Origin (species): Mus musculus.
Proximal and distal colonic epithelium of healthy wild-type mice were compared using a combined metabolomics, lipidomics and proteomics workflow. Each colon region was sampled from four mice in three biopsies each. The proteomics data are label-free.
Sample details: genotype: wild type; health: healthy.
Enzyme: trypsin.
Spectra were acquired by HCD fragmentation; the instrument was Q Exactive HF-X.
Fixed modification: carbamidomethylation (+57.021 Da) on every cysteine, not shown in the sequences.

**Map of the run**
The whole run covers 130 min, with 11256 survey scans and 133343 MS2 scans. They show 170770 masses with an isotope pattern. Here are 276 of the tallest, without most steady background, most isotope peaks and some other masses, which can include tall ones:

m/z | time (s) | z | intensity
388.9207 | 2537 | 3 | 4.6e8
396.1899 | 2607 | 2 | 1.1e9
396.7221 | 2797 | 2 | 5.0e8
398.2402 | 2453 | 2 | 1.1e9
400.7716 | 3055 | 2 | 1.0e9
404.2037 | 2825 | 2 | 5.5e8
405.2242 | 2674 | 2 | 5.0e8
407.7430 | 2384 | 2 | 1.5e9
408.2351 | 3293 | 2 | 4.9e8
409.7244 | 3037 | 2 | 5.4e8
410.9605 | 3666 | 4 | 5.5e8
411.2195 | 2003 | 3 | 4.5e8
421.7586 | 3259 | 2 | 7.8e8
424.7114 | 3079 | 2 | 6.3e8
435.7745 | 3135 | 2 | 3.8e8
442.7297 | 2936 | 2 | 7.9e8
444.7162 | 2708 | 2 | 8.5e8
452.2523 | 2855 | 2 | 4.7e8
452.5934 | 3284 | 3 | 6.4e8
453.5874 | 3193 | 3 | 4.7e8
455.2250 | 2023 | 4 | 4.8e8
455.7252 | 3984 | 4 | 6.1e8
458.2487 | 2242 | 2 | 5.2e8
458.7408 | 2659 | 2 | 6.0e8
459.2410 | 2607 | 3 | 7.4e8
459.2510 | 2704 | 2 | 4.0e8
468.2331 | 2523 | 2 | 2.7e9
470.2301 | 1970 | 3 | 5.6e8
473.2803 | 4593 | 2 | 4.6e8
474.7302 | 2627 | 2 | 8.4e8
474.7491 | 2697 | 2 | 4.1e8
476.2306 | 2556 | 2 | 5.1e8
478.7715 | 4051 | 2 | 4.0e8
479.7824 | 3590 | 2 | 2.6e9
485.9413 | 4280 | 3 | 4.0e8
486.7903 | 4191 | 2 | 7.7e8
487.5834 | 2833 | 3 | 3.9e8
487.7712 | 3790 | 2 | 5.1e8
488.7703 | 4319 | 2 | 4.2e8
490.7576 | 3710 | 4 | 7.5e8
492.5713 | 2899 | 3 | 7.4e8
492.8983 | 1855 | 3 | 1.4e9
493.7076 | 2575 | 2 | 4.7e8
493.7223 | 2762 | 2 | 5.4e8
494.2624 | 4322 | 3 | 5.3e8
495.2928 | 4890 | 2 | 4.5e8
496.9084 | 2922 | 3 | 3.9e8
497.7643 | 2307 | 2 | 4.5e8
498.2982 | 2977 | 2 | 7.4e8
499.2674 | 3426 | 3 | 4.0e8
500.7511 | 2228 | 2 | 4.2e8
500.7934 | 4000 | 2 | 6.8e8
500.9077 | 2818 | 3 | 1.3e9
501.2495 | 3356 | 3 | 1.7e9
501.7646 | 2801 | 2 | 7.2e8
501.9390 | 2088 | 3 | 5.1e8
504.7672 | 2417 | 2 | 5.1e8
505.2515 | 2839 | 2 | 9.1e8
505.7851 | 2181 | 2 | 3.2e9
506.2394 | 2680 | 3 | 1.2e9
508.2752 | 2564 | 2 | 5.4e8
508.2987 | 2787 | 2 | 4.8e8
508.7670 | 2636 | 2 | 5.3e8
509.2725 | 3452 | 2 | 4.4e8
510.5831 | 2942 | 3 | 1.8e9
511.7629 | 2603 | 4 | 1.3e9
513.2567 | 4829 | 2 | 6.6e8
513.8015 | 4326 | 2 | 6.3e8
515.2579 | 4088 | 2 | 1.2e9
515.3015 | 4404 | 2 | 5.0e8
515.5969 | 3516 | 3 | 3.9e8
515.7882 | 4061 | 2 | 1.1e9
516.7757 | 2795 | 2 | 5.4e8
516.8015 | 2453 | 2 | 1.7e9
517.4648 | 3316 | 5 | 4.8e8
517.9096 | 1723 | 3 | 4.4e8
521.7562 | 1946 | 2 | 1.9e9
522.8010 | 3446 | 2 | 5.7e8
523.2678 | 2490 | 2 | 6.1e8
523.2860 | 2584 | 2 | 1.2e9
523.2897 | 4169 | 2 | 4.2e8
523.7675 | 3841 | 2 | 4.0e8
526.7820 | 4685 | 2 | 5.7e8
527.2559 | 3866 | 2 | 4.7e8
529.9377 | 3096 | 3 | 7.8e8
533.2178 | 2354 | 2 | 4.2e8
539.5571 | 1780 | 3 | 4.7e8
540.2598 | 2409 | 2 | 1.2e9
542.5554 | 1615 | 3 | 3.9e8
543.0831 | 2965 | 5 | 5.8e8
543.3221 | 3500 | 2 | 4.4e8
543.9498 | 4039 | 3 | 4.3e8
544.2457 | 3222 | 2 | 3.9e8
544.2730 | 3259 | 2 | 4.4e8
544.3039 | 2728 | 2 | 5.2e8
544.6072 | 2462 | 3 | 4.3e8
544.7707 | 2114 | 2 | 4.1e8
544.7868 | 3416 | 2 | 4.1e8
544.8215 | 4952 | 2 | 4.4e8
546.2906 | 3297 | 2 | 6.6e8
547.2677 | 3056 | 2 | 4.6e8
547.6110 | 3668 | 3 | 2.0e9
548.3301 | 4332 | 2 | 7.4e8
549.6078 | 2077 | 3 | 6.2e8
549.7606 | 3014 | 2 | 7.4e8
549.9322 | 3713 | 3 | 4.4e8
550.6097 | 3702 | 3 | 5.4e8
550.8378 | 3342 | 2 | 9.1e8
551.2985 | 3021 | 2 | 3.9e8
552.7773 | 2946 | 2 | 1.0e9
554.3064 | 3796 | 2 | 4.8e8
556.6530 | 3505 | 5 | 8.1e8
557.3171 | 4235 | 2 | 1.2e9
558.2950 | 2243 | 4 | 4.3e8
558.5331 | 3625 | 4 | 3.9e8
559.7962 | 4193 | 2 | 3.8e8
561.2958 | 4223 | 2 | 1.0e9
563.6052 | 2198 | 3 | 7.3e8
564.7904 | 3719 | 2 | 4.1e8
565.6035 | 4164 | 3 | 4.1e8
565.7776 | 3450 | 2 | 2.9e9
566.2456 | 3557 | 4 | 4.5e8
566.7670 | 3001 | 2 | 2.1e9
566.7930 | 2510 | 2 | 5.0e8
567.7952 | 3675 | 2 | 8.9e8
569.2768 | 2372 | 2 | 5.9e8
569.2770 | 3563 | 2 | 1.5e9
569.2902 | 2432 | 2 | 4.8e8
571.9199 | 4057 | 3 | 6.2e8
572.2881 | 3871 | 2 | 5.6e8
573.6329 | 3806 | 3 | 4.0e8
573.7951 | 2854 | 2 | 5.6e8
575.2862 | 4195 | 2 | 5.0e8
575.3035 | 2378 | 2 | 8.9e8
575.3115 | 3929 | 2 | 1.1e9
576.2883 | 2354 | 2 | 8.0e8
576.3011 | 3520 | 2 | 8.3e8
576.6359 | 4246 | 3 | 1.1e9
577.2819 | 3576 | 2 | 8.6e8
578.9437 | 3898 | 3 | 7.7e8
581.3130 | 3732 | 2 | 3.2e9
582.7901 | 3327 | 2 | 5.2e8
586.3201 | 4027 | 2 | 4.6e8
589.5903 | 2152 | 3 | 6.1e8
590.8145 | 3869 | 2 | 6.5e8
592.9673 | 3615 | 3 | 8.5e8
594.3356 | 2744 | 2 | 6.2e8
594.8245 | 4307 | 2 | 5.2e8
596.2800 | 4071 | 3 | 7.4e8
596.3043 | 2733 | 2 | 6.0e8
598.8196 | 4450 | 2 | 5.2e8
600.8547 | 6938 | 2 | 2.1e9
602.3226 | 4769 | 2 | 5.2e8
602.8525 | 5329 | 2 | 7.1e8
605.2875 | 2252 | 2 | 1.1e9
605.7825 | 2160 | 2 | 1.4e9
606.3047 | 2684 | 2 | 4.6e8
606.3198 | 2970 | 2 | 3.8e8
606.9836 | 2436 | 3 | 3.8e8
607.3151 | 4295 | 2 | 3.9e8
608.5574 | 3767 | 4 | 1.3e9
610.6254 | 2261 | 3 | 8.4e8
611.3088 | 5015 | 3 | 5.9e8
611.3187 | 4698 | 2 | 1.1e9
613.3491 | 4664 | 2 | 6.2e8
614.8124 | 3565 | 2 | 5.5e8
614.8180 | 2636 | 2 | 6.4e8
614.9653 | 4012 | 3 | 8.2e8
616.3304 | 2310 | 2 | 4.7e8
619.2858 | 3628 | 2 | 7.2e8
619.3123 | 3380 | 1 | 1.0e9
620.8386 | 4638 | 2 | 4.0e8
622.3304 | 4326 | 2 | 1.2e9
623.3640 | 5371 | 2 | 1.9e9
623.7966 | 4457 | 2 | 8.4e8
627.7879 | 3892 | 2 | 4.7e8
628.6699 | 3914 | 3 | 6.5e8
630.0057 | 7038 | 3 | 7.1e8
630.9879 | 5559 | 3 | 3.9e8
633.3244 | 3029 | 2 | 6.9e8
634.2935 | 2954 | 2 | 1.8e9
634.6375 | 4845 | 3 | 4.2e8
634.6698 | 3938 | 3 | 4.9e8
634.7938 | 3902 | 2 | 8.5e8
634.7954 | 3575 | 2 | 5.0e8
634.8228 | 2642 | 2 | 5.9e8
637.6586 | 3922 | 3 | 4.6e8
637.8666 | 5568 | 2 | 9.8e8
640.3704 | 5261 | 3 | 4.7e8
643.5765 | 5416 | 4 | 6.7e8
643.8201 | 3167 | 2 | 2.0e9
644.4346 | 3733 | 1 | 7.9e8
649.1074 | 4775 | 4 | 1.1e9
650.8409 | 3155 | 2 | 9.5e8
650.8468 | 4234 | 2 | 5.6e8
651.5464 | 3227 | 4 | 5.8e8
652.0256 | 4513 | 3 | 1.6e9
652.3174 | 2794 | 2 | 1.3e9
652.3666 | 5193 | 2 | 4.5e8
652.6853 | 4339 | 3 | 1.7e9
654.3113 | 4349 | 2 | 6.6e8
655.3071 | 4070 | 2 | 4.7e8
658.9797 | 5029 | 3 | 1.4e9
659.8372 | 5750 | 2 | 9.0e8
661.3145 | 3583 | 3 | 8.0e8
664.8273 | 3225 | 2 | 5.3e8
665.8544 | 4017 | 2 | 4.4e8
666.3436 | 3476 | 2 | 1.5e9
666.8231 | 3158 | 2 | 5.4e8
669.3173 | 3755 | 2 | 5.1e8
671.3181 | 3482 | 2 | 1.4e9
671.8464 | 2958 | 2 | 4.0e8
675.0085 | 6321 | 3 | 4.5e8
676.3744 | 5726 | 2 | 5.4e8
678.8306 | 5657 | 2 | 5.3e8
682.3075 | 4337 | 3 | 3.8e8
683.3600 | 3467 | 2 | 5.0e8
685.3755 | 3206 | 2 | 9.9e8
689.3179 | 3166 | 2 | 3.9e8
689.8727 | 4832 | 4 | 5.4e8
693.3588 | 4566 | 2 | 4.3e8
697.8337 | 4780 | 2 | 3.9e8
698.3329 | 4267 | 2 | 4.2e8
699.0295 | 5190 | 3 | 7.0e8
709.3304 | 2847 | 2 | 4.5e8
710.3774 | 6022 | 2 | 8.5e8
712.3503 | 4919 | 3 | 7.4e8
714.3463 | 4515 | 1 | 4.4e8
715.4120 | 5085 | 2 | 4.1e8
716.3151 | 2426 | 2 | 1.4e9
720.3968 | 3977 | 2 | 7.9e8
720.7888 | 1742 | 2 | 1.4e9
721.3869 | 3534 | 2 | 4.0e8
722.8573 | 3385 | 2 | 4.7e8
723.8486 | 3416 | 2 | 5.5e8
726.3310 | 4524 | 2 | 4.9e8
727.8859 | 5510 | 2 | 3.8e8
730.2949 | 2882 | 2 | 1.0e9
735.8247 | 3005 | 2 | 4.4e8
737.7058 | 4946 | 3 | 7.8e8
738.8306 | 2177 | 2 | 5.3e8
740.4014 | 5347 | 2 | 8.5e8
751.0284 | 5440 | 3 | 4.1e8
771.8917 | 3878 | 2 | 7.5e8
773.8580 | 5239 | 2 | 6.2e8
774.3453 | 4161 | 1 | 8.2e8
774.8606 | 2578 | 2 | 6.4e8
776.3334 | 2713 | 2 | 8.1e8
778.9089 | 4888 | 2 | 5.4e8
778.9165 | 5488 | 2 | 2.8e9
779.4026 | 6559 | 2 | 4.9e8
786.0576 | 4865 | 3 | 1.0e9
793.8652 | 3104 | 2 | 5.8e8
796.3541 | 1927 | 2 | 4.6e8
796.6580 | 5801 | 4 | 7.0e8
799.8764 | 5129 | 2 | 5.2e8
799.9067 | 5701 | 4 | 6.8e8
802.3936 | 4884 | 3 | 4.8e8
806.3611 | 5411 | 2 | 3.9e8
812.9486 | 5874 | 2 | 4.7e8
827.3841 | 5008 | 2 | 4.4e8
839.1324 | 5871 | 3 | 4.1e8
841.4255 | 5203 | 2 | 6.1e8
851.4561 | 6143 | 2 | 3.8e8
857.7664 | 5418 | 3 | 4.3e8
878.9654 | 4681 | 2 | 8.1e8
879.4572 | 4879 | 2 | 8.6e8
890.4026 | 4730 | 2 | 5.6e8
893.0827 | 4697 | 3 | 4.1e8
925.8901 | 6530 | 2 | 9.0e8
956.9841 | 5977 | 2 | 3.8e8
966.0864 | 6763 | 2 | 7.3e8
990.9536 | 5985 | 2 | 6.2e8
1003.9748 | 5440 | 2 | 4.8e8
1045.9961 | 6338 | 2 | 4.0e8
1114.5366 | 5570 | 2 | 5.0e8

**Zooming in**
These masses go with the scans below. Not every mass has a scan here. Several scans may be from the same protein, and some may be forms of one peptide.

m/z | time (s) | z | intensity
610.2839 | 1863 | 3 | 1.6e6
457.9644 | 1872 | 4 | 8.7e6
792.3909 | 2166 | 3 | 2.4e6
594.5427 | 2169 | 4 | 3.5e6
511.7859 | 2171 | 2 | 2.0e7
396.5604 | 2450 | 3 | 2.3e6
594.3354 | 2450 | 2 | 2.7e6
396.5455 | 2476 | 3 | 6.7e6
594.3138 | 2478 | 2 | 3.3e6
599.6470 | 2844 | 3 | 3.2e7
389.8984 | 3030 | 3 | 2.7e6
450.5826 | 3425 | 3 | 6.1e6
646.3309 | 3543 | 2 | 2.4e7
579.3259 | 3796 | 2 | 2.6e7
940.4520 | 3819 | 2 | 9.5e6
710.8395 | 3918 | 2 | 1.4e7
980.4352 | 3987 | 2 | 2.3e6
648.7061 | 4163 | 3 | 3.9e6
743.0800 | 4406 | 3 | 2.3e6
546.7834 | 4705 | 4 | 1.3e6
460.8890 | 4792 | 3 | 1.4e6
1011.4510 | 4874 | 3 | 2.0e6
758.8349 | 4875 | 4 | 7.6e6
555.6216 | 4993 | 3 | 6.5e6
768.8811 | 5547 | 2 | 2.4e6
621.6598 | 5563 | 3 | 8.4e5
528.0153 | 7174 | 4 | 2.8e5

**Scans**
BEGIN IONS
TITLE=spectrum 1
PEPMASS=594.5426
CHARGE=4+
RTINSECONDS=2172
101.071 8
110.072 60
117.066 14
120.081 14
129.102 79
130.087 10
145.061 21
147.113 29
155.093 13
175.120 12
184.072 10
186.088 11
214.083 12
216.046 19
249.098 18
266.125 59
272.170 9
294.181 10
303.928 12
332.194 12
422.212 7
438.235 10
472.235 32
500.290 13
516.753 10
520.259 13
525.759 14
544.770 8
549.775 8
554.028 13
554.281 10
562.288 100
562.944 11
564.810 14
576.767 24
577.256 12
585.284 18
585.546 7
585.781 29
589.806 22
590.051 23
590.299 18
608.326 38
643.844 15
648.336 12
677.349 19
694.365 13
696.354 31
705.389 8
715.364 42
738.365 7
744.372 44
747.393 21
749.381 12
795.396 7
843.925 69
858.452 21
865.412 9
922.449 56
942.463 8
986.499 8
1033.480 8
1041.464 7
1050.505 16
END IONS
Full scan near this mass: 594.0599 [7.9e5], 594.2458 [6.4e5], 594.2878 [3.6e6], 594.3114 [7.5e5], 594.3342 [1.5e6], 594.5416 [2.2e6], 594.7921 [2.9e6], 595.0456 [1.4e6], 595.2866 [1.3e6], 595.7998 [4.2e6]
Peak identities: 175.120: y1 +R, 500.290: y9(2+), 564.810: y10(2+) +E, 608.326: y11(2+) +S, 643.844: y12(2+) +A, 694.365: y13(2+) +T, 795.396: y15(2+) +SD, 843.925: y16(2+) +P, 562.944: y16(3+), 648.336: y19(3+) +GAK, 677.349: y20(3+) +S, 696.354: y21(3+) +G, 715.364: y22(3+) +G, 744.372: y23(3+) +S, 145.061: b2 +GS, 214.083: b3-18, 117.066: a2
Putative peptide: GSSGGSGAKPSDTASEATRPATLNR (confidence 0.99)

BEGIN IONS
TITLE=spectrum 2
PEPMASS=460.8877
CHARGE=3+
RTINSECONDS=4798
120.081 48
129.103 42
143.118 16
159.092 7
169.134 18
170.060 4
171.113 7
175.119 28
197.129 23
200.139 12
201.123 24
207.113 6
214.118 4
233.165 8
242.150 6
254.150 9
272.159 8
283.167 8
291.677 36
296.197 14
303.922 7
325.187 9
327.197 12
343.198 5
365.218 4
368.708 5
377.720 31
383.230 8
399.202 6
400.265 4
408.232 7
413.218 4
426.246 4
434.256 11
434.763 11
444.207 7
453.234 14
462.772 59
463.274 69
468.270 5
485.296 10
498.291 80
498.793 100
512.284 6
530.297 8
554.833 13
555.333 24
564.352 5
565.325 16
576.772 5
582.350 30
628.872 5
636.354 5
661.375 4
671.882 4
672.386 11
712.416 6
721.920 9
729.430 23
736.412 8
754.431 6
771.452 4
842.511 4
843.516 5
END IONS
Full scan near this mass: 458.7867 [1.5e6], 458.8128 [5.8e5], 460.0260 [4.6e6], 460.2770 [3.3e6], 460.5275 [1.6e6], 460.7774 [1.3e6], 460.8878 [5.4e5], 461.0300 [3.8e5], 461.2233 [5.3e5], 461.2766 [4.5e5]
Peak identities: 175.119: y1 +R, 576.772: y9(2+), 201.123: a2
Putative peptide: DIVNMLMHHDR (confidence 0.55)
Apparently also in the isolation window: AKPVVSFIAGITAPPGRR (4+, m/z 460.03): 200.139: b2, 485.296: y4, 582.350: y5, 729.430: b7, 754.431: y7, 842.511: b8

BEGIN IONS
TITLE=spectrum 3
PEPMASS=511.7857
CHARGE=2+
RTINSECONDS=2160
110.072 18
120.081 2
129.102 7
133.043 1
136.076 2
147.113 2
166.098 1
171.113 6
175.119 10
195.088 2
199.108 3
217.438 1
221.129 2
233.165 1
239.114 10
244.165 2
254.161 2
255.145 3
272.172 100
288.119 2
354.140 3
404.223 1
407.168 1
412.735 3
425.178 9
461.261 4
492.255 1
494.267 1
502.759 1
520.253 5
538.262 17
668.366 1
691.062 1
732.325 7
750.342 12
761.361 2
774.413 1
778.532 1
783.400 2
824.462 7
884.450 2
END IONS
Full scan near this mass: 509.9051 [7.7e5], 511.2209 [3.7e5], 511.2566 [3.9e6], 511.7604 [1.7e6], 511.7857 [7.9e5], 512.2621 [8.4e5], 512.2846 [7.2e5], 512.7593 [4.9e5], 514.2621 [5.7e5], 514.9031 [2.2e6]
Peak identities: 147.113: y1 +K, 244.165: y2 +P, 824.462: y8, 412.735: y8(2+), 461.261: y9(2+) +P, 199.108: b2 +TP, 129.102: y1-18, 404.223: y8-17(2+), 171.113: a2
Putative peptide: TPPGINQAPK (confidence 0.90)
Apparently also in the isolation window: HTDAIPDPR (2+, m/z 511.26): 175.119: y1, 239.114: b2, 272.172: y2, 354.140: b3, 425.178: b4, 538.262: b5, 750.342: b7, 783.400: y7, 884.450: y8

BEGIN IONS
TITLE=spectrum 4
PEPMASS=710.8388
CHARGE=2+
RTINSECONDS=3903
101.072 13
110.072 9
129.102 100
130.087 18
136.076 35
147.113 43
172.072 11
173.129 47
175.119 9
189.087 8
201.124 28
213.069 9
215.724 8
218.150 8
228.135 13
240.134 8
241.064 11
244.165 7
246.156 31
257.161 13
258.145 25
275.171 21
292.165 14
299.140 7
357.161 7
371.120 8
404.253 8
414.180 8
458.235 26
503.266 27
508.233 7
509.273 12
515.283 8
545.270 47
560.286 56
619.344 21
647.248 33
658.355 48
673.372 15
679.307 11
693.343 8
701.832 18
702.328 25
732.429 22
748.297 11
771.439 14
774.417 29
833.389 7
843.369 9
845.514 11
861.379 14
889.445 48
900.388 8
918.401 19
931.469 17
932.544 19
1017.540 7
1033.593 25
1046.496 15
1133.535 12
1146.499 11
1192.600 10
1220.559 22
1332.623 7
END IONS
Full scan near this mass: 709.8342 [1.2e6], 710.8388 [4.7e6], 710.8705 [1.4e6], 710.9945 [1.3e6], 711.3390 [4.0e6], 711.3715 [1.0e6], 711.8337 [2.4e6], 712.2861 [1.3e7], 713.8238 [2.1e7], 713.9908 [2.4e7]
Peak identities: 175.119: y1 +R, 246.156: y2 +A, 458.235: y4 +PD, 545.270: y5 +S, 658.355: y6 +L, 771.439: y7 +I, 931.469: y8 +C, 1046.496: y9 +D, 1133.535: y10 +S, 1220.559: y11 +S, 201.124: b2 +SL, 173.129: a2, 701.832: precursor-18(2+), 702.328: precursor-17(2+)
Putative peptide: SLSSDCILSPDAR (confidence 0.99)

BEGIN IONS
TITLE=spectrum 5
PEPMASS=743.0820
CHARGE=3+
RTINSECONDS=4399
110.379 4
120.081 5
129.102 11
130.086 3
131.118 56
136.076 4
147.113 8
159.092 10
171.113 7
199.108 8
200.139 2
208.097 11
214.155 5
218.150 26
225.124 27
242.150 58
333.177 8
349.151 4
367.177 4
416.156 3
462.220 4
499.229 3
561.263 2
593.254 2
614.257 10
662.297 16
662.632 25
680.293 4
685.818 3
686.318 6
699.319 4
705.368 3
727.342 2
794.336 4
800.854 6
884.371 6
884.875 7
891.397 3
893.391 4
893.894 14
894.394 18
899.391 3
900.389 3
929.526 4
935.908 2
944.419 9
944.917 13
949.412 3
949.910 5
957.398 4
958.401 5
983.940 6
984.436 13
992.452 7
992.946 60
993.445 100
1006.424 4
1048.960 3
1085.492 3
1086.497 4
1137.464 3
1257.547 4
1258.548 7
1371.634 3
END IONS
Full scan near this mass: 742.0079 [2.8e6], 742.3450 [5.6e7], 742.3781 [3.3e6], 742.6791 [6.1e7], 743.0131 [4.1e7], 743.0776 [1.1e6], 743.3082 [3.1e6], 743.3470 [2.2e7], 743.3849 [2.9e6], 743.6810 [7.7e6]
Peak identities: 147.113: y1 +K, 929.526: y9, 129.102: y1-18, 130.086: y1-17, 136.076: imm(Y)
Putative peptide: KVNRIPLDAYQPYLGPGTPK (confidence 0.60); FIKEHILERSPMNVTNVAK as its M+1 isotope (confidence 0.05)
More than one sequence is compatible with the scan.
Apparently also in the isolation window: LQPTWNDLGDKYNSMEDAK (3+, m/z 742.35): 218.150: y2, 242.150: b2, 333.177: y3, 462.220: y4, 680.293: y6, 794.336: y7, 957.398: y8, 1085.492: y9, 1257.547: y11

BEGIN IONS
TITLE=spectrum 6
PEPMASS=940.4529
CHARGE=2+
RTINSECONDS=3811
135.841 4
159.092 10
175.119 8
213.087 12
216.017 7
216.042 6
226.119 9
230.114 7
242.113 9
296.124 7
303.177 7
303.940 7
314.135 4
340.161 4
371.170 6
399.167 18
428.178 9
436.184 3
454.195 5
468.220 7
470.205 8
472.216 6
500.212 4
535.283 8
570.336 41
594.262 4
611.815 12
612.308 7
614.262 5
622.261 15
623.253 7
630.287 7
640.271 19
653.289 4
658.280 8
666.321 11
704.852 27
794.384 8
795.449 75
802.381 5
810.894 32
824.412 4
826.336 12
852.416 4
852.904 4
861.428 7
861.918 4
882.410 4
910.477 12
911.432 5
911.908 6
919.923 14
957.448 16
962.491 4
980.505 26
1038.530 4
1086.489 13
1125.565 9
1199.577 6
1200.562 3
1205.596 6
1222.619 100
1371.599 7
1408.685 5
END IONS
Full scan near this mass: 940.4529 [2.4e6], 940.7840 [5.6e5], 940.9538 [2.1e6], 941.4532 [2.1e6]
Peak identities: 175.119: y1 +R, 303.177: y2 +Q, 570.336: y5 +PGL, 795.449: y7 +PQ, 910.477: y8 +D, 1038.530: y9 +Q, 1125.565: y10 +S, 1222.619: y11 +P, 611.815: y11(2+), 1408.685: y12 +W, 704.852: y12(2+), 810.894: y14(2+) +PD, 861.428: y15(2+) +T, 658.280: b6, 1205.596: y11-17, 802.381: y14-17(2+), 852.416: y15-18(2+), 852.904: y15-17(2+), 242.113: b3-18, 454.195: b5-18, 640.271: b6-18, 630.287: a6, 213.087: int(PD), 226.119: int(PQ), 296.124: int(TPD-18), 314.135: int(TPD), 371.170: int(WPS), 399.167: int(PDW), 428.178: int(PSQD), 500.212: int(TPDW), 653.289: int(PSQDPQ), 159.092: imm(W)
Putative peptide: ASTPDWPSQDPQPGLQR (confidence 0.99)

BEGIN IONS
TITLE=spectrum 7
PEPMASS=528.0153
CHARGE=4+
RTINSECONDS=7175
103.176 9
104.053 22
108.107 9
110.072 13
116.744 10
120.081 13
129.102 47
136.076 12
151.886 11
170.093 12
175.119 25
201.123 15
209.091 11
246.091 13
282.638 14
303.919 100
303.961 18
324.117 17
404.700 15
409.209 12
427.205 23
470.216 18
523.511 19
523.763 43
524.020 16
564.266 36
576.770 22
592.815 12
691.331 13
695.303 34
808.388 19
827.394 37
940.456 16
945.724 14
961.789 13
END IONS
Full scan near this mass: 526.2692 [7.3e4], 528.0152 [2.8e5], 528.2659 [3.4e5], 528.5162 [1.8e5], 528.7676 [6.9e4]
Peak identities: 175.119: y1 +R, 427.205: y3 +HD, 564.266: y4 +H, 282.638: y4(2+), 695.303: y5 +M, 808.388: y6 +L, 404.700: y6(2+), 470.216: y7(2+) +M, 576.770: y9(2+) +VN, 209.091: b2-17, 324.117: b3-17, 827.394: b7-17, 523.511: precursor-18(4+), 523.763: precursor-17(4+), 246.091: int(NM), 104.053: imm(M), 110.072: imm(H), 120.081: imm(F)
Putative peptide: QPDLFKDIVNMLMHHDR (confidence 0.90)

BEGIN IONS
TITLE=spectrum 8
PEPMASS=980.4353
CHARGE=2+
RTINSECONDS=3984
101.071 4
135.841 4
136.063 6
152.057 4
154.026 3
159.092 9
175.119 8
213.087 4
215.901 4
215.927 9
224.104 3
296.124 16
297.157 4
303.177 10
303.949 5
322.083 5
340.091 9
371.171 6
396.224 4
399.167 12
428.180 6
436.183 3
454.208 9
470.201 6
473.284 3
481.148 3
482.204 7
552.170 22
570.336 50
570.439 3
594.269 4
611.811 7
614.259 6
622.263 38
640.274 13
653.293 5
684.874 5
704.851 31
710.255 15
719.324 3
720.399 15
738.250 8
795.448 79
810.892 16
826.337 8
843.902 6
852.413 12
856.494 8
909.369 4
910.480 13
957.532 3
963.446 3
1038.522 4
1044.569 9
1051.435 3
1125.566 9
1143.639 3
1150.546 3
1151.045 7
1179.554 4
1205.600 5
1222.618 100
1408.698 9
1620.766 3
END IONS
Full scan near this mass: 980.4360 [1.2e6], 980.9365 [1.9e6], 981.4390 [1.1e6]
Compared with scan 6, this peptide measures about 79.96 Da heavier. The peaks in common include that scan's y7, y8, y10, y11, y11(2+), y12, y12(2+) and y14(2+). Shifted by that mass: that scan's b6 to 738.250.
Peak identities: 175.119: y1 +R, 303.177: y2 +Q, 473.284: y4 +GL, 570.336: y5 +P, 795.448: y7 +PQ, 910.480: y8 +D, 1125.566: y10 +SQ, 1222.618: y11 +P, 611.811: y11(2+), 1408.698: y12 +W, 704.851: y12(2+), 1620.766: y14 +PD, 810.892: y14(2+), 340.091: b3 +AST[Phospho], 552.170: b5 +PD, 738.250: b6 +W, 1205.600: y11-17, 852.413: y15-98(2+), 322.083: b3-18, 640.274: b6-98, 710.255: a6, 213.087: int(PD), 371.171: int(WPS), 396.224: int(QPGL), 399.167: int(PDW), 428.180: int(PSQD), 653.293: int(PSQDPQ), 101.071: imm(Q), 159.092: imm(W)
Putative peptide: AST[Phospho]PDWPSQDPQPGLQR (confidence 0.90); AS[Phospho]TPDWPSQDPQPGLQR (confidence 0.05)
The fragments leave the site open.

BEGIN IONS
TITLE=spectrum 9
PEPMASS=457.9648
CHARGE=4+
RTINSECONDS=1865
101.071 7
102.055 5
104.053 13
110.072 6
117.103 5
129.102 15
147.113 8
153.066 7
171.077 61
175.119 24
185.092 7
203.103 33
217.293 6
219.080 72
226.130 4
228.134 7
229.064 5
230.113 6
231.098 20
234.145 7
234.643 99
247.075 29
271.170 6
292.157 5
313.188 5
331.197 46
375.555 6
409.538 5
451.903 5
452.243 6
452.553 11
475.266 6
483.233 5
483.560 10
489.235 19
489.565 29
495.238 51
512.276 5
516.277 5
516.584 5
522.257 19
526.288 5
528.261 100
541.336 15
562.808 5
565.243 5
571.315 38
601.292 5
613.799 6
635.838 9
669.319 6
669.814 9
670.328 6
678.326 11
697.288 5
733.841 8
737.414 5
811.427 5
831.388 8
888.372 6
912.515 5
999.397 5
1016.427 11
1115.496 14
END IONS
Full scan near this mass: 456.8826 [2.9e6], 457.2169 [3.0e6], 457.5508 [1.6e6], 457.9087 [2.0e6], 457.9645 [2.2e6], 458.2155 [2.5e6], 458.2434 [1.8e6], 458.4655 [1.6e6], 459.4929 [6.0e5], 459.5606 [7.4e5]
Peak identities: 175.119: y1 +R, 234.643: y3(2+) +HR, 292.157: y4(2+) +D, 613.799: y9(2+), 409.538: y9(3+), 678.326: y10(2+) +E, 452.553: y10(3+), 495.238: y11(3+) +Q, 528.261: y12(3+) +V, 247.075: b2 +DM, 226.130: y3-17(2+), 669.319: y10-18(2+), 669.814: y10-17(2+), 733.841: y11-17(2+), 229.064: b2-18, 219.080: a2, 203.103: int(ET-28), 228.134: int(VQ), 230.113: int(TQ), 231.098: int(ET), 101.071: imm(Q), 102.055: imm(E), 104.053: imm(M), 110.072: imm(H)
Putative peptide: DMVQETQREEDHRR (confidence 0.99)

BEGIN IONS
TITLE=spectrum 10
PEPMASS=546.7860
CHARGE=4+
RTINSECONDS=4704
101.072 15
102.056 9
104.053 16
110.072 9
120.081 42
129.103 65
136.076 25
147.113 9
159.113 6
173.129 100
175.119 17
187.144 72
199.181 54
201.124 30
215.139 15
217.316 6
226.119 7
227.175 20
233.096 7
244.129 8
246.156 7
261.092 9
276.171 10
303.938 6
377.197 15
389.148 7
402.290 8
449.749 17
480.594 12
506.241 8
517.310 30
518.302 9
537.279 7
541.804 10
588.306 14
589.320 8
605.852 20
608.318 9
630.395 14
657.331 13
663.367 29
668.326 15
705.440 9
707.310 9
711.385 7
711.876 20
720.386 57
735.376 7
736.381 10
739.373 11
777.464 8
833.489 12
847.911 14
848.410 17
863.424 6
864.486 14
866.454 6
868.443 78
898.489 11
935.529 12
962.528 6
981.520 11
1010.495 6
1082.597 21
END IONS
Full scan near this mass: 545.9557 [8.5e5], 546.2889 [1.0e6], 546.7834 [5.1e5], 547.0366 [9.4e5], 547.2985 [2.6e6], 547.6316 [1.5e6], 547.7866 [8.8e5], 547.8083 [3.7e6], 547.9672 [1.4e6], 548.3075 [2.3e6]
Peak identities: 147.113: y1 +K, 898.489: y7, 449.749: y7(2+), 847.911: y13(2+), 657.331: y15(3+) +FK, 215.139: b2 +TI, 129.103: y1-18, 244.129: y2-17, 588.306: b5-17, 735.376: b6-17, 187.144: a2, 101.072: imm(Q), 102.056: imm(E), 110.072: imm(H), 120.081: imm(F), 136.076: imm(Y), 848.410: y13(2+) M+1
Putative peptide: TIFKDFYELEPHKFQNK (confidence 0.90)
Apparently also in the isolation window: SLNDKFASFIDKVR (3+, m/z 547.30): 175.119: y1, 201.124: b2, 517.310: y4, 630.395: y5, 777.464: y6, 863.424: b8, 935.529: y8, 1010.495: b9, 1082.597: y9

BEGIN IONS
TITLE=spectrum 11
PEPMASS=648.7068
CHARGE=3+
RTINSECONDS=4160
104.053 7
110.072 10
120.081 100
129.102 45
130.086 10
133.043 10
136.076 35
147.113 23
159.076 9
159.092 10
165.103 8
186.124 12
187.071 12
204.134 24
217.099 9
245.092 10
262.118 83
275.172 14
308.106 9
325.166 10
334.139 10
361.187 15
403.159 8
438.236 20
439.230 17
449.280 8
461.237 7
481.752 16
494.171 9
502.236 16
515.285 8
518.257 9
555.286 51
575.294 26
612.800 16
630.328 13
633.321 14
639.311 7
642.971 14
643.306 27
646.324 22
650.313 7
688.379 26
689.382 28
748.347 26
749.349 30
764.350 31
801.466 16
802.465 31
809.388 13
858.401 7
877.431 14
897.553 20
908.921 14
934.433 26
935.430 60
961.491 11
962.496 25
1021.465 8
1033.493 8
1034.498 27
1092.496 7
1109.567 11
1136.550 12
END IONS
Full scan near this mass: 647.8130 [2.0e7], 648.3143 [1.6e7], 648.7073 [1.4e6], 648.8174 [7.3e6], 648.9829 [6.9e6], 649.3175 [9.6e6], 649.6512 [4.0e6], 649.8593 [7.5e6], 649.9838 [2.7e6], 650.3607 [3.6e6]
Peak identities: 147.113: y1 +K, 897.553: y8, 449.280: y8(2+), 129.102: y1-18, 130.086: y1-17, 515.285: b10-18(2+), 110.072: imm(H)
Putative peptide: AAGHQELVQIPSRPLLSK (confidence 0.60)
Apparently also in the isolation window: FNVWDTAGQEK (2+, m/z 647.81): 262.118: b2, 361.187: b3, 461.237: y4, 633.321: y6, 748.347: y7, 934.433: y8, 1033.493: y9

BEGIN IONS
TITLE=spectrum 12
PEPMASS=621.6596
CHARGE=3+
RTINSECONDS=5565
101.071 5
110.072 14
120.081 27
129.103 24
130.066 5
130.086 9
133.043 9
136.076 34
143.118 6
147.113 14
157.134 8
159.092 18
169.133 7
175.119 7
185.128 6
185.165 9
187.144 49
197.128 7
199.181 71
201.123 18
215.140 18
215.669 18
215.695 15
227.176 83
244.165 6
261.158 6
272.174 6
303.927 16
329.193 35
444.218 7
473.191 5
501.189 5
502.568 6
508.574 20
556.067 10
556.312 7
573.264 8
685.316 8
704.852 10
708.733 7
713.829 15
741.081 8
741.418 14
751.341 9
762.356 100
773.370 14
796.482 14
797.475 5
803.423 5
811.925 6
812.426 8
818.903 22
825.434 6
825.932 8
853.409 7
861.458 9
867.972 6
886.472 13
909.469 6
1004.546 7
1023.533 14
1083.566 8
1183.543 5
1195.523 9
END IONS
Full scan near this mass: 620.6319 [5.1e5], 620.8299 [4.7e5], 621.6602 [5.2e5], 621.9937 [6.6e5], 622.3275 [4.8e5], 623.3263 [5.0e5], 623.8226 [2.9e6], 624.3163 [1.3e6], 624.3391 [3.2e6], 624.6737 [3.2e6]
Peak identities: 175.119: y1 +R, 272.174: y2 +P, 329.193: y3 +G, 444.218: y4 +D, 573.264: y5 +E, 773.370: y7 +TV, 886.472: y8 +L, 1023.533: y9 +H, 1183.543: y10 +C, 685.316: y11(2+) +W, 713.829: y12(2+) +G, 762.356: y13(2+) +P, 508.574: y13(3+), 818.903: y14(2+) +L, 227.176: b2 +LL, 199.181: a2, 187.144: int(LT-28), 197.128: int(LT-18), 201.123: int(TV), 215.140: int(LT), 501.189: int(PGWC), 110.072: imm(H), 133.043: imm(C(cam)), 159.092: imm(W)
Putative peptide: LLLPGWCHLTVEDGPR (confidence 0.99)

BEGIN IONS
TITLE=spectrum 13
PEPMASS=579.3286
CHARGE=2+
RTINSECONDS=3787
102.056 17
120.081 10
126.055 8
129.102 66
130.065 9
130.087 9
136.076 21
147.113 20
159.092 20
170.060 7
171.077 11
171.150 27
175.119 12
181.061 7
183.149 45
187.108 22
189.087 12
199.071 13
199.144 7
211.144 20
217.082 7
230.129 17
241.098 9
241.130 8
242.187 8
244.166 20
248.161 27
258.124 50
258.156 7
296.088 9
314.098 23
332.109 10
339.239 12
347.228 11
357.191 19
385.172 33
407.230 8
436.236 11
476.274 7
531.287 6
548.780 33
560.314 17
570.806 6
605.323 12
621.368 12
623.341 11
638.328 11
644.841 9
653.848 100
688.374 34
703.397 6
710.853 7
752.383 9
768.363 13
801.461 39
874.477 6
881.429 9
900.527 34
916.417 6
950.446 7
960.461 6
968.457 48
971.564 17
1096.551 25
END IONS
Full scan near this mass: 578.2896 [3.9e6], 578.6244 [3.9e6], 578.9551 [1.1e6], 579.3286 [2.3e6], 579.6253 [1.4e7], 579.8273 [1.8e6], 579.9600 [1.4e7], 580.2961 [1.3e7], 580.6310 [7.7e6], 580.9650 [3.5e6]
Peak identities: 175.119: y1 +R, 560.314: y5, 688.374: y6 +Q, 801.461: y7 +I, 900.527: y8 +V, 971.564: y9 +A, 258.124: b2 +WA, 357.191: b3 +V, 230.129: a2, 570.806: precursor-17(2+), 159.092: imm(W)
Putative peptide: WAVIQSQAVR (confidence 0.90)
Apparently also in the isolation window: ESDVPLKSEEFEVTK (3+, m/z 579.63): 147.113: y1, 217.082: b2, 248.161: y2, 332.109: b3, 347.228: y3, 476.274: y4, 623.341: y5, 752.383: y6, 881.429: y7, 968.457: y8, 1096.551: y9

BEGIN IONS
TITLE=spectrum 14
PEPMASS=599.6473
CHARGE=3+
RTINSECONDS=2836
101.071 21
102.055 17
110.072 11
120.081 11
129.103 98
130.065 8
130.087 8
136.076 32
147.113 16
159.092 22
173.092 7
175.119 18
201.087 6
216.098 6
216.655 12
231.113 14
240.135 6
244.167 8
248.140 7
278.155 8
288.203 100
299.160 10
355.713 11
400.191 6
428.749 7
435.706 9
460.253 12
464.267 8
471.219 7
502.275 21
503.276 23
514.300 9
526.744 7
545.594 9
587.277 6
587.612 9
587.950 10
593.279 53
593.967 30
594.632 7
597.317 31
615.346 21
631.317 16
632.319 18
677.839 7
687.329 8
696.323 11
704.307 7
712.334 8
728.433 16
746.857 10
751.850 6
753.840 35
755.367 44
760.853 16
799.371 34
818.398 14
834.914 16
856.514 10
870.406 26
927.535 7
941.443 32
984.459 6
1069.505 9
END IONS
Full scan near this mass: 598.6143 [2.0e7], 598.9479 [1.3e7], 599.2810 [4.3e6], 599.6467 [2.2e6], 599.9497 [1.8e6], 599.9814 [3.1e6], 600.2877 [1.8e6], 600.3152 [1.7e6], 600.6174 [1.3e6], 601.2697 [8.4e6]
Peak identities: 175.119: y1 +R, 288.203: y2 +L, 460.253: y4 +GD, 597.317: y5 +H, 299.160: y5(2+), 712.334: y6 +D, 799.371: y7 +S, 400.191: y7(2+), 870.406: y8 +A, 435.706: y8(2+), 941.443: y9 +A, 471.219: y9(2+), 1069.505: y10 +Q, 677.839: y13(2+) +ATL, 834.914: y17(2+), 514.300: b6, 615.346: b7 +T, 728.433: b8 +L, 428.749: b9(2+) +Q, 927.535: b10 +A, 464.267: b10(2+), 755.367: b16(2+), 526.744: y10-17(2+), 355.713: b8-18(2+), 746.857: b16-17(2+), 593.967: precursor-17(3+), 173.092: int(AT), 216.098: int(GGT), 101.071: imm(Q), 110.072: imm(H)
Putative peptide: KGGTVATLQAASDHGDLR (confidence 0.99)

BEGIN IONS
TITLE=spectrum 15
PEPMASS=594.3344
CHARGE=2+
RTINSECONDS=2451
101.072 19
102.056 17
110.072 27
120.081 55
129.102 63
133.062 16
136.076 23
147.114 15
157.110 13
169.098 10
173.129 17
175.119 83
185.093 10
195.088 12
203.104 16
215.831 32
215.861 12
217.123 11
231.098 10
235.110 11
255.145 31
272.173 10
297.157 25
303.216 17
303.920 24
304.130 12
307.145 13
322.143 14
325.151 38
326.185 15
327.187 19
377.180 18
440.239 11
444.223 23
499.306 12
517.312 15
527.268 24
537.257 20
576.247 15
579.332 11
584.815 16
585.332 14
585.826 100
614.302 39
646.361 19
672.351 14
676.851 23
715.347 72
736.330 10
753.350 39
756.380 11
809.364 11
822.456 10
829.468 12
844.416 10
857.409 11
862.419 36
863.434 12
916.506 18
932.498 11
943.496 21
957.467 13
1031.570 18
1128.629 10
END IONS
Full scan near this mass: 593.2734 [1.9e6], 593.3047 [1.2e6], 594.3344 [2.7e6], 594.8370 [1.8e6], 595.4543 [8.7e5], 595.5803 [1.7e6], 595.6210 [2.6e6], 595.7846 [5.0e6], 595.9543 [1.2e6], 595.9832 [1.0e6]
Peak identities: 175.119: y1 +R, 272.173: y2 +P, 672.351: y6, 932.498: y8 +FL, 1031.570: y9 +V, 829.468: b7, 916.506: b8 +S, 157.110: y1-18, 255.145: y2-17, 499.306: b4-17, 585.332: precursor-18(2+), 585.826: precursor-17(2+), 101.072: imm(Q), 120.081: imm(F)
Putative peptide: RVFLGQQSPR (confidence 0.99)

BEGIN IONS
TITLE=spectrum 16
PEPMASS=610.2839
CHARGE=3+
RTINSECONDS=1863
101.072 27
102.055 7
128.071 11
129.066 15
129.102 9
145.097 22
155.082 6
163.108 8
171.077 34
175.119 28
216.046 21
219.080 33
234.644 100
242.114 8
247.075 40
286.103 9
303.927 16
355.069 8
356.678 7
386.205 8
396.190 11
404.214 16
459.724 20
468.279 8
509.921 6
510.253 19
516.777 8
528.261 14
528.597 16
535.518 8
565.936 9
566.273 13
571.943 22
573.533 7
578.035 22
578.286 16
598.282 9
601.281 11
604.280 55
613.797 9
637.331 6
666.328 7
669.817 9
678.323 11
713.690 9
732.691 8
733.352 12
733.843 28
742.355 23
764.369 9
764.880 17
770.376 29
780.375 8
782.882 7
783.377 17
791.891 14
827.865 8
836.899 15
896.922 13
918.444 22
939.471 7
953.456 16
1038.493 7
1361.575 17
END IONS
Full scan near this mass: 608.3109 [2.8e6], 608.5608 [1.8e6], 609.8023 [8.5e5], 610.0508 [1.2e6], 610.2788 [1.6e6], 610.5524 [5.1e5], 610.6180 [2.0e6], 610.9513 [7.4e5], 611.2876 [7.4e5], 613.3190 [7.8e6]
The same neutral mass as scan 9, in a different charge state and at about the same time. The peaks in common include scan 9's b2, y1, y3(2+), y9(2+), y10(2+) and y12(3+).
Peak identities: 175.119: y1 +R, 468.279: y3 +HR, 234.644: y3(2+), 356.678: y5(2+) +ED, 613.797: y9(2+), 678.323: y10(2+) +E, 742.355: y11(2+) +Q, 791.891: y12(2+) +V, 528.261: y12(3+), 571.943: y13(3+) +M, 247.075: b2 +DM, 1361.575: b11, 827.865: b13(2+) +HR, 566.273: y4-17, 669.817: y10-17(2+), 733.352: y11-18(2+), 733.843: y11-17(2+), 782.882: y12-18(2+), 783.377: y12-17(2+), 219.080: a2, 604.280: precursor-18(3+), 101.072: imm(Q), 102.055: imm(E), 528.597: y12(3+) M+1
Putative peptide: DMVQETQREEDHRR (confidence 0.99)

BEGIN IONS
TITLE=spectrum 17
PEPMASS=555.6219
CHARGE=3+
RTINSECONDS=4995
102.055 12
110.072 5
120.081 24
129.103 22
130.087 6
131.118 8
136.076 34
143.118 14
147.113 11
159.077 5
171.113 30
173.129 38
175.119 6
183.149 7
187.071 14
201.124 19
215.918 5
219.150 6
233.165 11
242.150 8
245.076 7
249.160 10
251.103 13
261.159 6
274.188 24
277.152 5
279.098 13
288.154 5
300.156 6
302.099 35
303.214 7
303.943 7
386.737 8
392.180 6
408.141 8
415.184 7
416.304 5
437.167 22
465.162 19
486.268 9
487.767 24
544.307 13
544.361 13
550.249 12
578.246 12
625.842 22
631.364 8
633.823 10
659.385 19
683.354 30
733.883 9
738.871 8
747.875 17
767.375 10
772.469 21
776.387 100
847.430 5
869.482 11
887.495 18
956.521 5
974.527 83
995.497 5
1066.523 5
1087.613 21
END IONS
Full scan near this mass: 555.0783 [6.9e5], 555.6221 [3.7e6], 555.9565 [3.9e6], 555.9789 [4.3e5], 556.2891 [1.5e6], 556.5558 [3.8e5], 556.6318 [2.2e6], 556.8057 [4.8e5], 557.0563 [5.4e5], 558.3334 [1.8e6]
Peak identities: 147.113: y1 +K, 303.214: y2 +R, 544.361: y4 +QL, 659.385: y5 +D, 772.469: y6 +L, 386.737: y6(2+), 887.495: y7 +D, 974.527: y8 +S, 487.767: y8(2+), 1087.613: y9 +I, 544.307: y9(2+), 625.842: y10(2+) +Y, 683.354: y11(2+) +D, 747.875: y12(2+) +E, 776.387: y13(2+) +G, 171.113: b2 +IG, 300.156: b3 +E, 415.184: b4 +D, 578.246: b5 +Y, 129.103: y1-18, 130.087: y1-17, 869.482: y7-18, 956.521: y8-18, 738.871: y12-18(2+), 767.375: y13-18(2+), 143.118: a2, 550.249: a5, 159.077: int(GE-28), 173.129: int(IS-28), 187.071: int(GE), 201.124: int(IS), 242.150: int(QL), 245.076: int(ED), 249.160: int(YI-28), 251.103: int(DY-28), 277.152: int(YI), 279.098: int(DY), 302.099: int(GED), 392.180: int(DYI), 408.141: int(EDY), 465.162: int(GEDY), 102.055: imm(E), 136.076: imm(Y)
Putative peptide: IGEDYISDLDQLRK (confidence 0.99)

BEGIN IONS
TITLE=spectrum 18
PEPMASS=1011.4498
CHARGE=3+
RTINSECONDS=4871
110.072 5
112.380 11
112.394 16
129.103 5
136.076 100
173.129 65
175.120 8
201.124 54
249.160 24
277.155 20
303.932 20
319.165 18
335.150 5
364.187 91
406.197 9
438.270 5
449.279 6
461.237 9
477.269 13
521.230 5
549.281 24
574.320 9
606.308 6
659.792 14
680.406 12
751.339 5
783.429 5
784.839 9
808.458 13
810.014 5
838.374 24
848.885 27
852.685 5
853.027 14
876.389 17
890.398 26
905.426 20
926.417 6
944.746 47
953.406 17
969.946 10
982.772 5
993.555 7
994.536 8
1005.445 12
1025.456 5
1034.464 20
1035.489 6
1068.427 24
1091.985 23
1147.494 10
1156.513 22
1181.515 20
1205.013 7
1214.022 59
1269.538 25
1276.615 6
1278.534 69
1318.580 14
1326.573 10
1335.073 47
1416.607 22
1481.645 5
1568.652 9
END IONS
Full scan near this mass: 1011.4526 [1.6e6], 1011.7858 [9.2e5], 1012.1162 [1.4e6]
Peak identities: 175.120: y1 +R, 335.150: y2 +C, 549.281: y4 +TL, 751.339: y6 +SD, 838.374: y7 +S, 953.406: y8 +D, 1068.427: y9 +D, 1181.515: y10 +L, 1318.580: y11 +H, 659.792: y11(2+), 1481.645: y12 +Y, 1568.652: y13 +S, 784.839: y13(2+), 848.885: y14(2+) +K, 905.426: y15(2+) +I, 969.946: y16(2+) +E, 1034.464: y17(2+) +E, 1091.985: y18(2+) +D, 1156.513: y19(2+) +E, 1214.022: y20(2+) +D, 1278.534: y21(2+) +E, 1335.073: y22(2+) +L, 1416.607: y23(2+) +Y, 944.746: y23(3+), 201.124: b2 +SL, 364.187: b3 +Y, 477.269: b4 +L, 606.308: b5 +E, 926.417: b15(2+), 1025.456: y17-18(2+), 1147.494: y19-18(2+), 1205.013: y20-18(2+), 1269.538: y21-18(2+), 1326.573: y22-17(2+), 173.129: a2, 449.279: a4, 1005.445: precursor-18(3+), 249.160: int(LY-28), 277.155: int(LY), 406.197: int(YLE), 110.072: imm(H), 136.076: imm(Y)
Putative peptide: SLYLEDEDEEIKSYHLDDSSDTLCR (confidence 0.99)

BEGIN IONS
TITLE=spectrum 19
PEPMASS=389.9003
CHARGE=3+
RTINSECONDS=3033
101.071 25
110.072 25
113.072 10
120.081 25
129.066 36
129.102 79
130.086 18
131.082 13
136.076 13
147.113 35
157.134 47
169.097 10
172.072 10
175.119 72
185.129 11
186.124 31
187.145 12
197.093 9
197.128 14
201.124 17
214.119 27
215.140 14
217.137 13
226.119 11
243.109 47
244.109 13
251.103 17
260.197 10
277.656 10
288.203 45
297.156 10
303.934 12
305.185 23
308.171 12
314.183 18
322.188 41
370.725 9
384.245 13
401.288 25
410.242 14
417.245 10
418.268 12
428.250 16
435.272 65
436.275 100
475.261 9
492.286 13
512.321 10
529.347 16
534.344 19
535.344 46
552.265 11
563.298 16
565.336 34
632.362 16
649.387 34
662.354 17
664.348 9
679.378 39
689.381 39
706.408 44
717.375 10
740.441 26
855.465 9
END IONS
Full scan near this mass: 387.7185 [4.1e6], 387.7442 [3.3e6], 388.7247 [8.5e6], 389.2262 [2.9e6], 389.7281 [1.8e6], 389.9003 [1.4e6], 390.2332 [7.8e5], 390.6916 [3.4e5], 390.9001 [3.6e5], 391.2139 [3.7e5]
Peak identities: 175.119: y1 +R, 288.203: y2 +I, 401.288: y3 +L, 529.347: y4 +Q, 740.441: y6 +PN, 370.725: y6(2+), 855.465: y7 +D, 492.286: y8(2+) +K, 185.129: b2 +AL, 428.250: b4 +KD, 512.321: y4-17, 410.242: b4-18, 157.134: a2, 101.071: imm(Q)
Putative peptide: ALKDPNQLIR (confidence 0.99)

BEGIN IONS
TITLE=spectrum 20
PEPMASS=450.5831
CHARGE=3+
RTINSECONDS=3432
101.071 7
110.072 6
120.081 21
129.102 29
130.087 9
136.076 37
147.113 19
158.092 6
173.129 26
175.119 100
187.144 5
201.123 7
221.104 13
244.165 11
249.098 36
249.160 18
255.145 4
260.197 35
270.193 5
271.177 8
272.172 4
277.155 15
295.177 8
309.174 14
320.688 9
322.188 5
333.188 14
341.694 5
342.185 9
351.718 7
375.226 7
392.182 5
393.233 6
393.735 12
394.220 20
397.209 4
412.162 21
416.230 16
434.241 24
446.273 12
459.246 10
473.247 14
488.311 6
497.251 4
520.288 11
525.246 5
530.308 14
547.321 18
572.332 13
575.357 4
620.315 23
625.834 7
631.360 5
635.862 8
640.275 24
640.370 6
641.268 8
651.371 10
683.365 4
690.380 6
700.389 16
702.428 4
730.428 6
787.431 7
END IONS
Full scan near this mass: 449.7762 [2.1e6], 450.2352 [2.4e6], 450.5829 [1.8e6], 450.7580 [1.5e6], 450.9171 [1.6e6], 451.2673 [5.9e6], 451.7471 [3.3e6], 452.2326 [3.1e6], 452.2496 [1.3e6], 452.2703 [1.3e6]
Peak identities: 175.119: y1 +R, 272.172: y2 +P, 473.247: y4 +SN, 620.315: y5 +F, 625.834: y10(2+), 201.123: b2 +VT, 520.288: b4 +RY, 309.174: b5(2+) +P, 730.428: b6 +I, 158.092: y1-17, 255.145: y2-17, 173.129: a2, 702.428: a6, 530.308: int(RYPI), 120.081: imm(F), 136.076: imm(Y)
Putative peptide: VTRYPIFSNPR (confidence 0.99)

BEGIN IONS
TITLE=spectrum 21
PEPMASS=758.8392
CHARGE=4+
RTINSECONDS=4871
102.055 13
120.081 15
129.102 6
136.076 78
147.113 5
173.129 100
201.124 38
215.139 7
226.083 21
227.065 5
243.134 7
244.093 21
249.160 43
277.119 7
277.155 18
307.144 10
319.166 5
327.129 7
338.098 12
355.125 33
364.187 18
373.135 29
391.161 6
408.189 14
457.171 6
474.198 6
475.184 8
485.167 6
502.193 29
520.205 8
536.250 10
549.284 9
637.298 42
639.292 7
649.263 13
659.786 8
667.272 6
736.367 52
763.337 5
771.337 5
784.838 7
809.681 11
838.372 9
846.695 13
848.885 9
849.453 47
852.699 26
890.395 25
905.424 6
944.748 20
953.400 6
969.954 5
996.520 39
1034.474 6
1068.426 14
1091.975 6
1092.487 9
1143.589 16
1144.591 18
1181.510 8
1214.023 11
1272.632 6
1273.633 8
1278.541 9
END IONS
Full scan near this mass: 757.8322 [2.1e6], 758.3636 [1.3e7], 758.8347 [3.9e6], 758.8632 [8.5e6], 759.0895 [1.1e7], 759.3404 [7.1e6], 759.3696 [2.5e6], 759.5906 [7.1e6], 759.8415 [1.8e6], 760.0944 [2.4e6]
The same neutral mass as scan 18, in a different charge state and at about the same time. The peaks in common include scan 18's y14(2+), y15(2+), y16(2+), y17(2+), y18(2+), y20(2+), y21(2+) and y23(3+).
Peak identities: 549.284: y4, 838.372: y7 +SSD, 953.400: y8 +D, 1068.426: y9 +D, 1181.510: y10 +L, 659.786: y11(2+) +H, 784.838: y13(2+) +SY, 848.885: y14(2+) +K, 905.424: y15(2+) +I, 969.954: y16(2+) +E, 1034.474: y17(2+) +E, 1091.975: y18(2+) +D, 771.337: y19(3+) +E, 1214.023: y20(2+) +D, 809.681: y20(3+), 1278.541: y21(2+) +E, 852.699: y21(3+), 890.395: y22(3+) +L, 944.748: y23(3+) +Y, 201.124: b2 +SL, 364.187: b3 +Y, 173.129: a2, 215.139: int(TL), 243.134: int(LE), 249.160: int(LY-28), 277.155: int(LY), 102.055: imm(E), 136.076: imm(Y)
Putative peptide: SLYLEDEDEEIKSYHLDDSSDTLCR (confidence 0.99)
Apparently also in the isolation window: ENEFFIVTQTCK (2+, m/z 758.36): 147.113: y1, 244.093: b2, 307.144: y2, 373.135: b3, 408.189: y3, 520.205: b4, 536.250: y4, 637.298: y5, 667.272: b5, 736.367: y6, 849.453: y7, 996.520: y8, 1143.589: y9, 1272.632: y10

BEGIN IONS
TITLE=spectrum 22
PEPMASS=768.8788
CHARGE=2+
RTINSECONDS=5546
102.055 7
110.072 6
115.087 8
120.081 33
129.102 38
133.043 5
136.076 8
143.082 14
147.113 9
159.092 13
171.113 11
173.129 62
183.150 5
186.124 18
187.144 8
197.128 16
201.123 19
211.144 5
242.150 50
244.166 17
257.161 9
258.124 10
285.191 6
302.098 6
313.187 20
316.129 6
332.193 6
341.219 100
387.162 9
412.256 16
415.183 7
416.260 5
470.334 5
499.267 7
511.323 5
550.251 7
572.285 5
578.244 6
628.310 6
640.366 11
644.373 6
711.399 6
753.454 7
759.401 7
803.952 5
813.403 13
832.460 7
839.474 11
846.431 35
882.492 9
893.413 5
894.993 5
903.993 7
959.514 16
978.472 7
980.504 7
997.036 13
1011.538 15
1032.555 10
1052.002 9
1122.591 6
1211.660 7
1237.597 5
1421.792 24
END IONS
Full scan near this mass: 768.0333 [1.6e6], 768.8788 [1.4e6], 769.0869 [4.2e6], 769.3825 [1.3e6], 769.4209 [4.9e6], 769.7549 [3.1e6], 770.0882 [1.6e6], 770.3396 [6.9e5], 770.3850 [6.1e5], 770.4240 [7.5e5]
Compared with scan 17, the neutral mass is about 128.10 Da lighter. Recurring here: that scan's b2, b4 and b5. Moved by the same mass: scan 17's y4 to 416.260 (y3 here), y6 to 644.373 (y5 here), y7 to 759.401 (y6 here), y8 to 846.431 (y7 here), y9 to 959.514 (y8 here).
Peak identities: 416.260: y3 +QLR, 644.373: y5 +LD, 759.401: y6 +D, 846.431: y7 +S, 959.514: y8 +I, 1122.591: y9 +Y, 1237.597: y10 +D, 171.113: b2 +IG, 415.183: b4 +ED, 578.244: b5 +Y, 550.251: a5, 102.055: imm(E), 136.076: imm(Y)
Putative peptide: IGEDYISDLDQLR (confidence 0.90)
Apparently also in the isolation window: AAVAWEAGKPLSIEEIEVAPPK (3+, m/z 769.09): 143.082: b2, 147.113: y1, 242.150: b3, 244.166: y2, 313.187: b4, 341.219: y3, 412.256: y4, 499.267: b5, 511.323: y5, 628.310: b6, 640.366: y6, 753.454: y7, 882.492: y8, 1011.538: y9, 1211.660: y11, 1421.792: y13

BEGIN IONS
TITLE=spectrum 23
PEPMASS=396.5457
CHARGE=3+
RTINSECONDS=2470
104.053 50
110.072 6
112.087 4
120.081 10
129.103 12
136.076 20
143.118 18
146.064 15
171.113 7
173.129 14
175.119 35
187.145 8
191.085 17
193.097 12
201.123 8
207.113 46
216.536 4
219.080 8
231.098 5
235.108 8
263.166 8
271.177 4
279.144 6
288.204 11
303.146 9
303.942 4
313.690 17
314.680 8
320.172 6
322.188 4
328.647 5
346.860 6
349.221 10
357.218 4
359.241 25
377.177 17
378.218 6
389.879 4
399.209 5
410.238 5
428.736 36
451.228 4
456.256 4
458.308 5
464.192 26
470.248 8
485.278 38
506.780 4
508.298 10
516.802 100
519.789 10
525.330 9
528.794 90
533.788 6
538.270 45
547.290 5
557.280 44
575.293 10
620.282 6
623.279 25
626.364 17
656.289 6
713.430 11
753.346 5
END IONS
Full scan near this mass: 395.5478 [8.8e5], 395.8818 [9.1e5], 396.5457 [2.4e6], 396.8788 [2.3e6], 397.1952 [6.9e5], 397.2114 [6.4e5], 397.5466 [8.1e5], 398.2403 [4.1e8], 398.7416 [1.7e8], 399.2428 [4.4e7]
Peak identities: 175.119: y1 +R, 525.330: y4 +PPR, 263.166: y4(2+), 313.690: y5(2+) +T, 428.736: y7(2+) +TE, 485.278: y8(2+) +L, 528.794: y9(2+) +S, 219.080: b2 +MS, 508.298: y4-17, 519.789: y9-18(2+), 191.085: a2, 104.053: imm(M), 112.087: imm(R-17)
Putative peptide: MSLTETPPRR (confidence 0.99)

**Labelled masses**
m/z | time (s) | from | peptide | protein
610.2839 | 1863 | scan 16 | DMVQETQREEDHRR | Misp
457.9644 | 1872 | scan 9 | DMVQETQREEDHRR | Misp
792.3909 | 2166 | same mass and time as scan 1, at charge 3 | GSSGGSGAKPSDTASEATRPATLNR | Eif4g1
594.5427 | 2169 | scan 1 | GSSGGSGAKPSDTASEATRPATLNR | Eif4g1
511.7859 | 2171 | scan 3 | TPPGINQAPK | Misp
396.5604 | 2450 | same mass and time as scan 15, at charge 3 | RVFLGQQSPR | Misp
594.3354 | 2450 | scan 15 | RVFLGQQSPR | Misp
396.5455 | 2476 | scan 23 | MSLTETPPRR | Misp
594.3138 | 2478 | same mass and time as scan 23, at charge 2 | MSLTETPPRR | Misp
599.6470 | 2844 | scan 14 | KGGTVATLQAASDHGDLR | Misp
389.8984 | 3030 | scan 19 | ALKDPNQLIR | Ap3b1
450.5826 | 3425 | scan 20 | VTRYPIFSNPR | Misp
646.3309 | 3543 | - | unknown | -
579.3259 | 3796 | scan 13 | WAVIQSQAVR | Misp
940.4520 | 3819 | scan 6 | ASTPDWPSQDPQPGLQR | Misp
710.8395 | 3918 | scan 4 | SLSSDCILSPDAR | Misp
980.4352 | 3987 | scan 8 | AST[Phospho]PDWPSQDPQPGLQR (site uncertain) | Misp
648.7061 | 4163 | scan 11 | AAGHQELVQIPSRPLLSK (uncertain) | Misp, if the peptide is right
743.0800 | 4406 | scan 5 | KVNRIPLDAYQPYLGPGTPK (uncertain) | Misp, if the peptide is right
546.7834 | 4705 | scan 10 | TIFKDFYELEPHKFQNK | Pygm
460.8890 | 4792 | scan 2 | DIVNMLMHHDR (uncertain) | Pygm, if the peptide is right
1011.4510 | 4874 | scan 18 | SLYLEDEDEEIKSYHLDDSSDTLCR | Misp
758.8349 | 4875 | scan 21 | SLYLEDEDEEIKSYHLDDSSDTLCR | Misp
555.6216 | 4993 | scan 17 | IGEDYISDLDQLRK | Pygm
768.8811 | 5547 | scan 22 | IGEDYISDLDQLR | Pygm
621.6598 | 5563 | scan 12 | LLLPGWCHLTVEDGPR | Ncdn
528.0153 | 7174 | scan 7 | QPDLFKDIVNMLMHHDR | Pygm

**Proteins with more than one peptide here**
- Scans 3, 4, 6, 8, 9, 13, 14, 15, 16, 18, 20, 21 and 23: 10 peptides of Mitotic interactor and substrate of PLK1 (Misp, Q9D279). These scans cover residues 4-14, 70-104, 114-141, 194-203, 303-312, 324-337 and 345-374 of its 648 residues. Scans 5 and 11 may belong here too.
- Scans 7, 10, 17 and 22: 4 peptides of Glycogen phosphorylase, muscle form (Pygm, Q9WUB3). These scans cover residues 467-483, 508-521 and 755-771 of its 842 residues. Scan 2 may belong here too.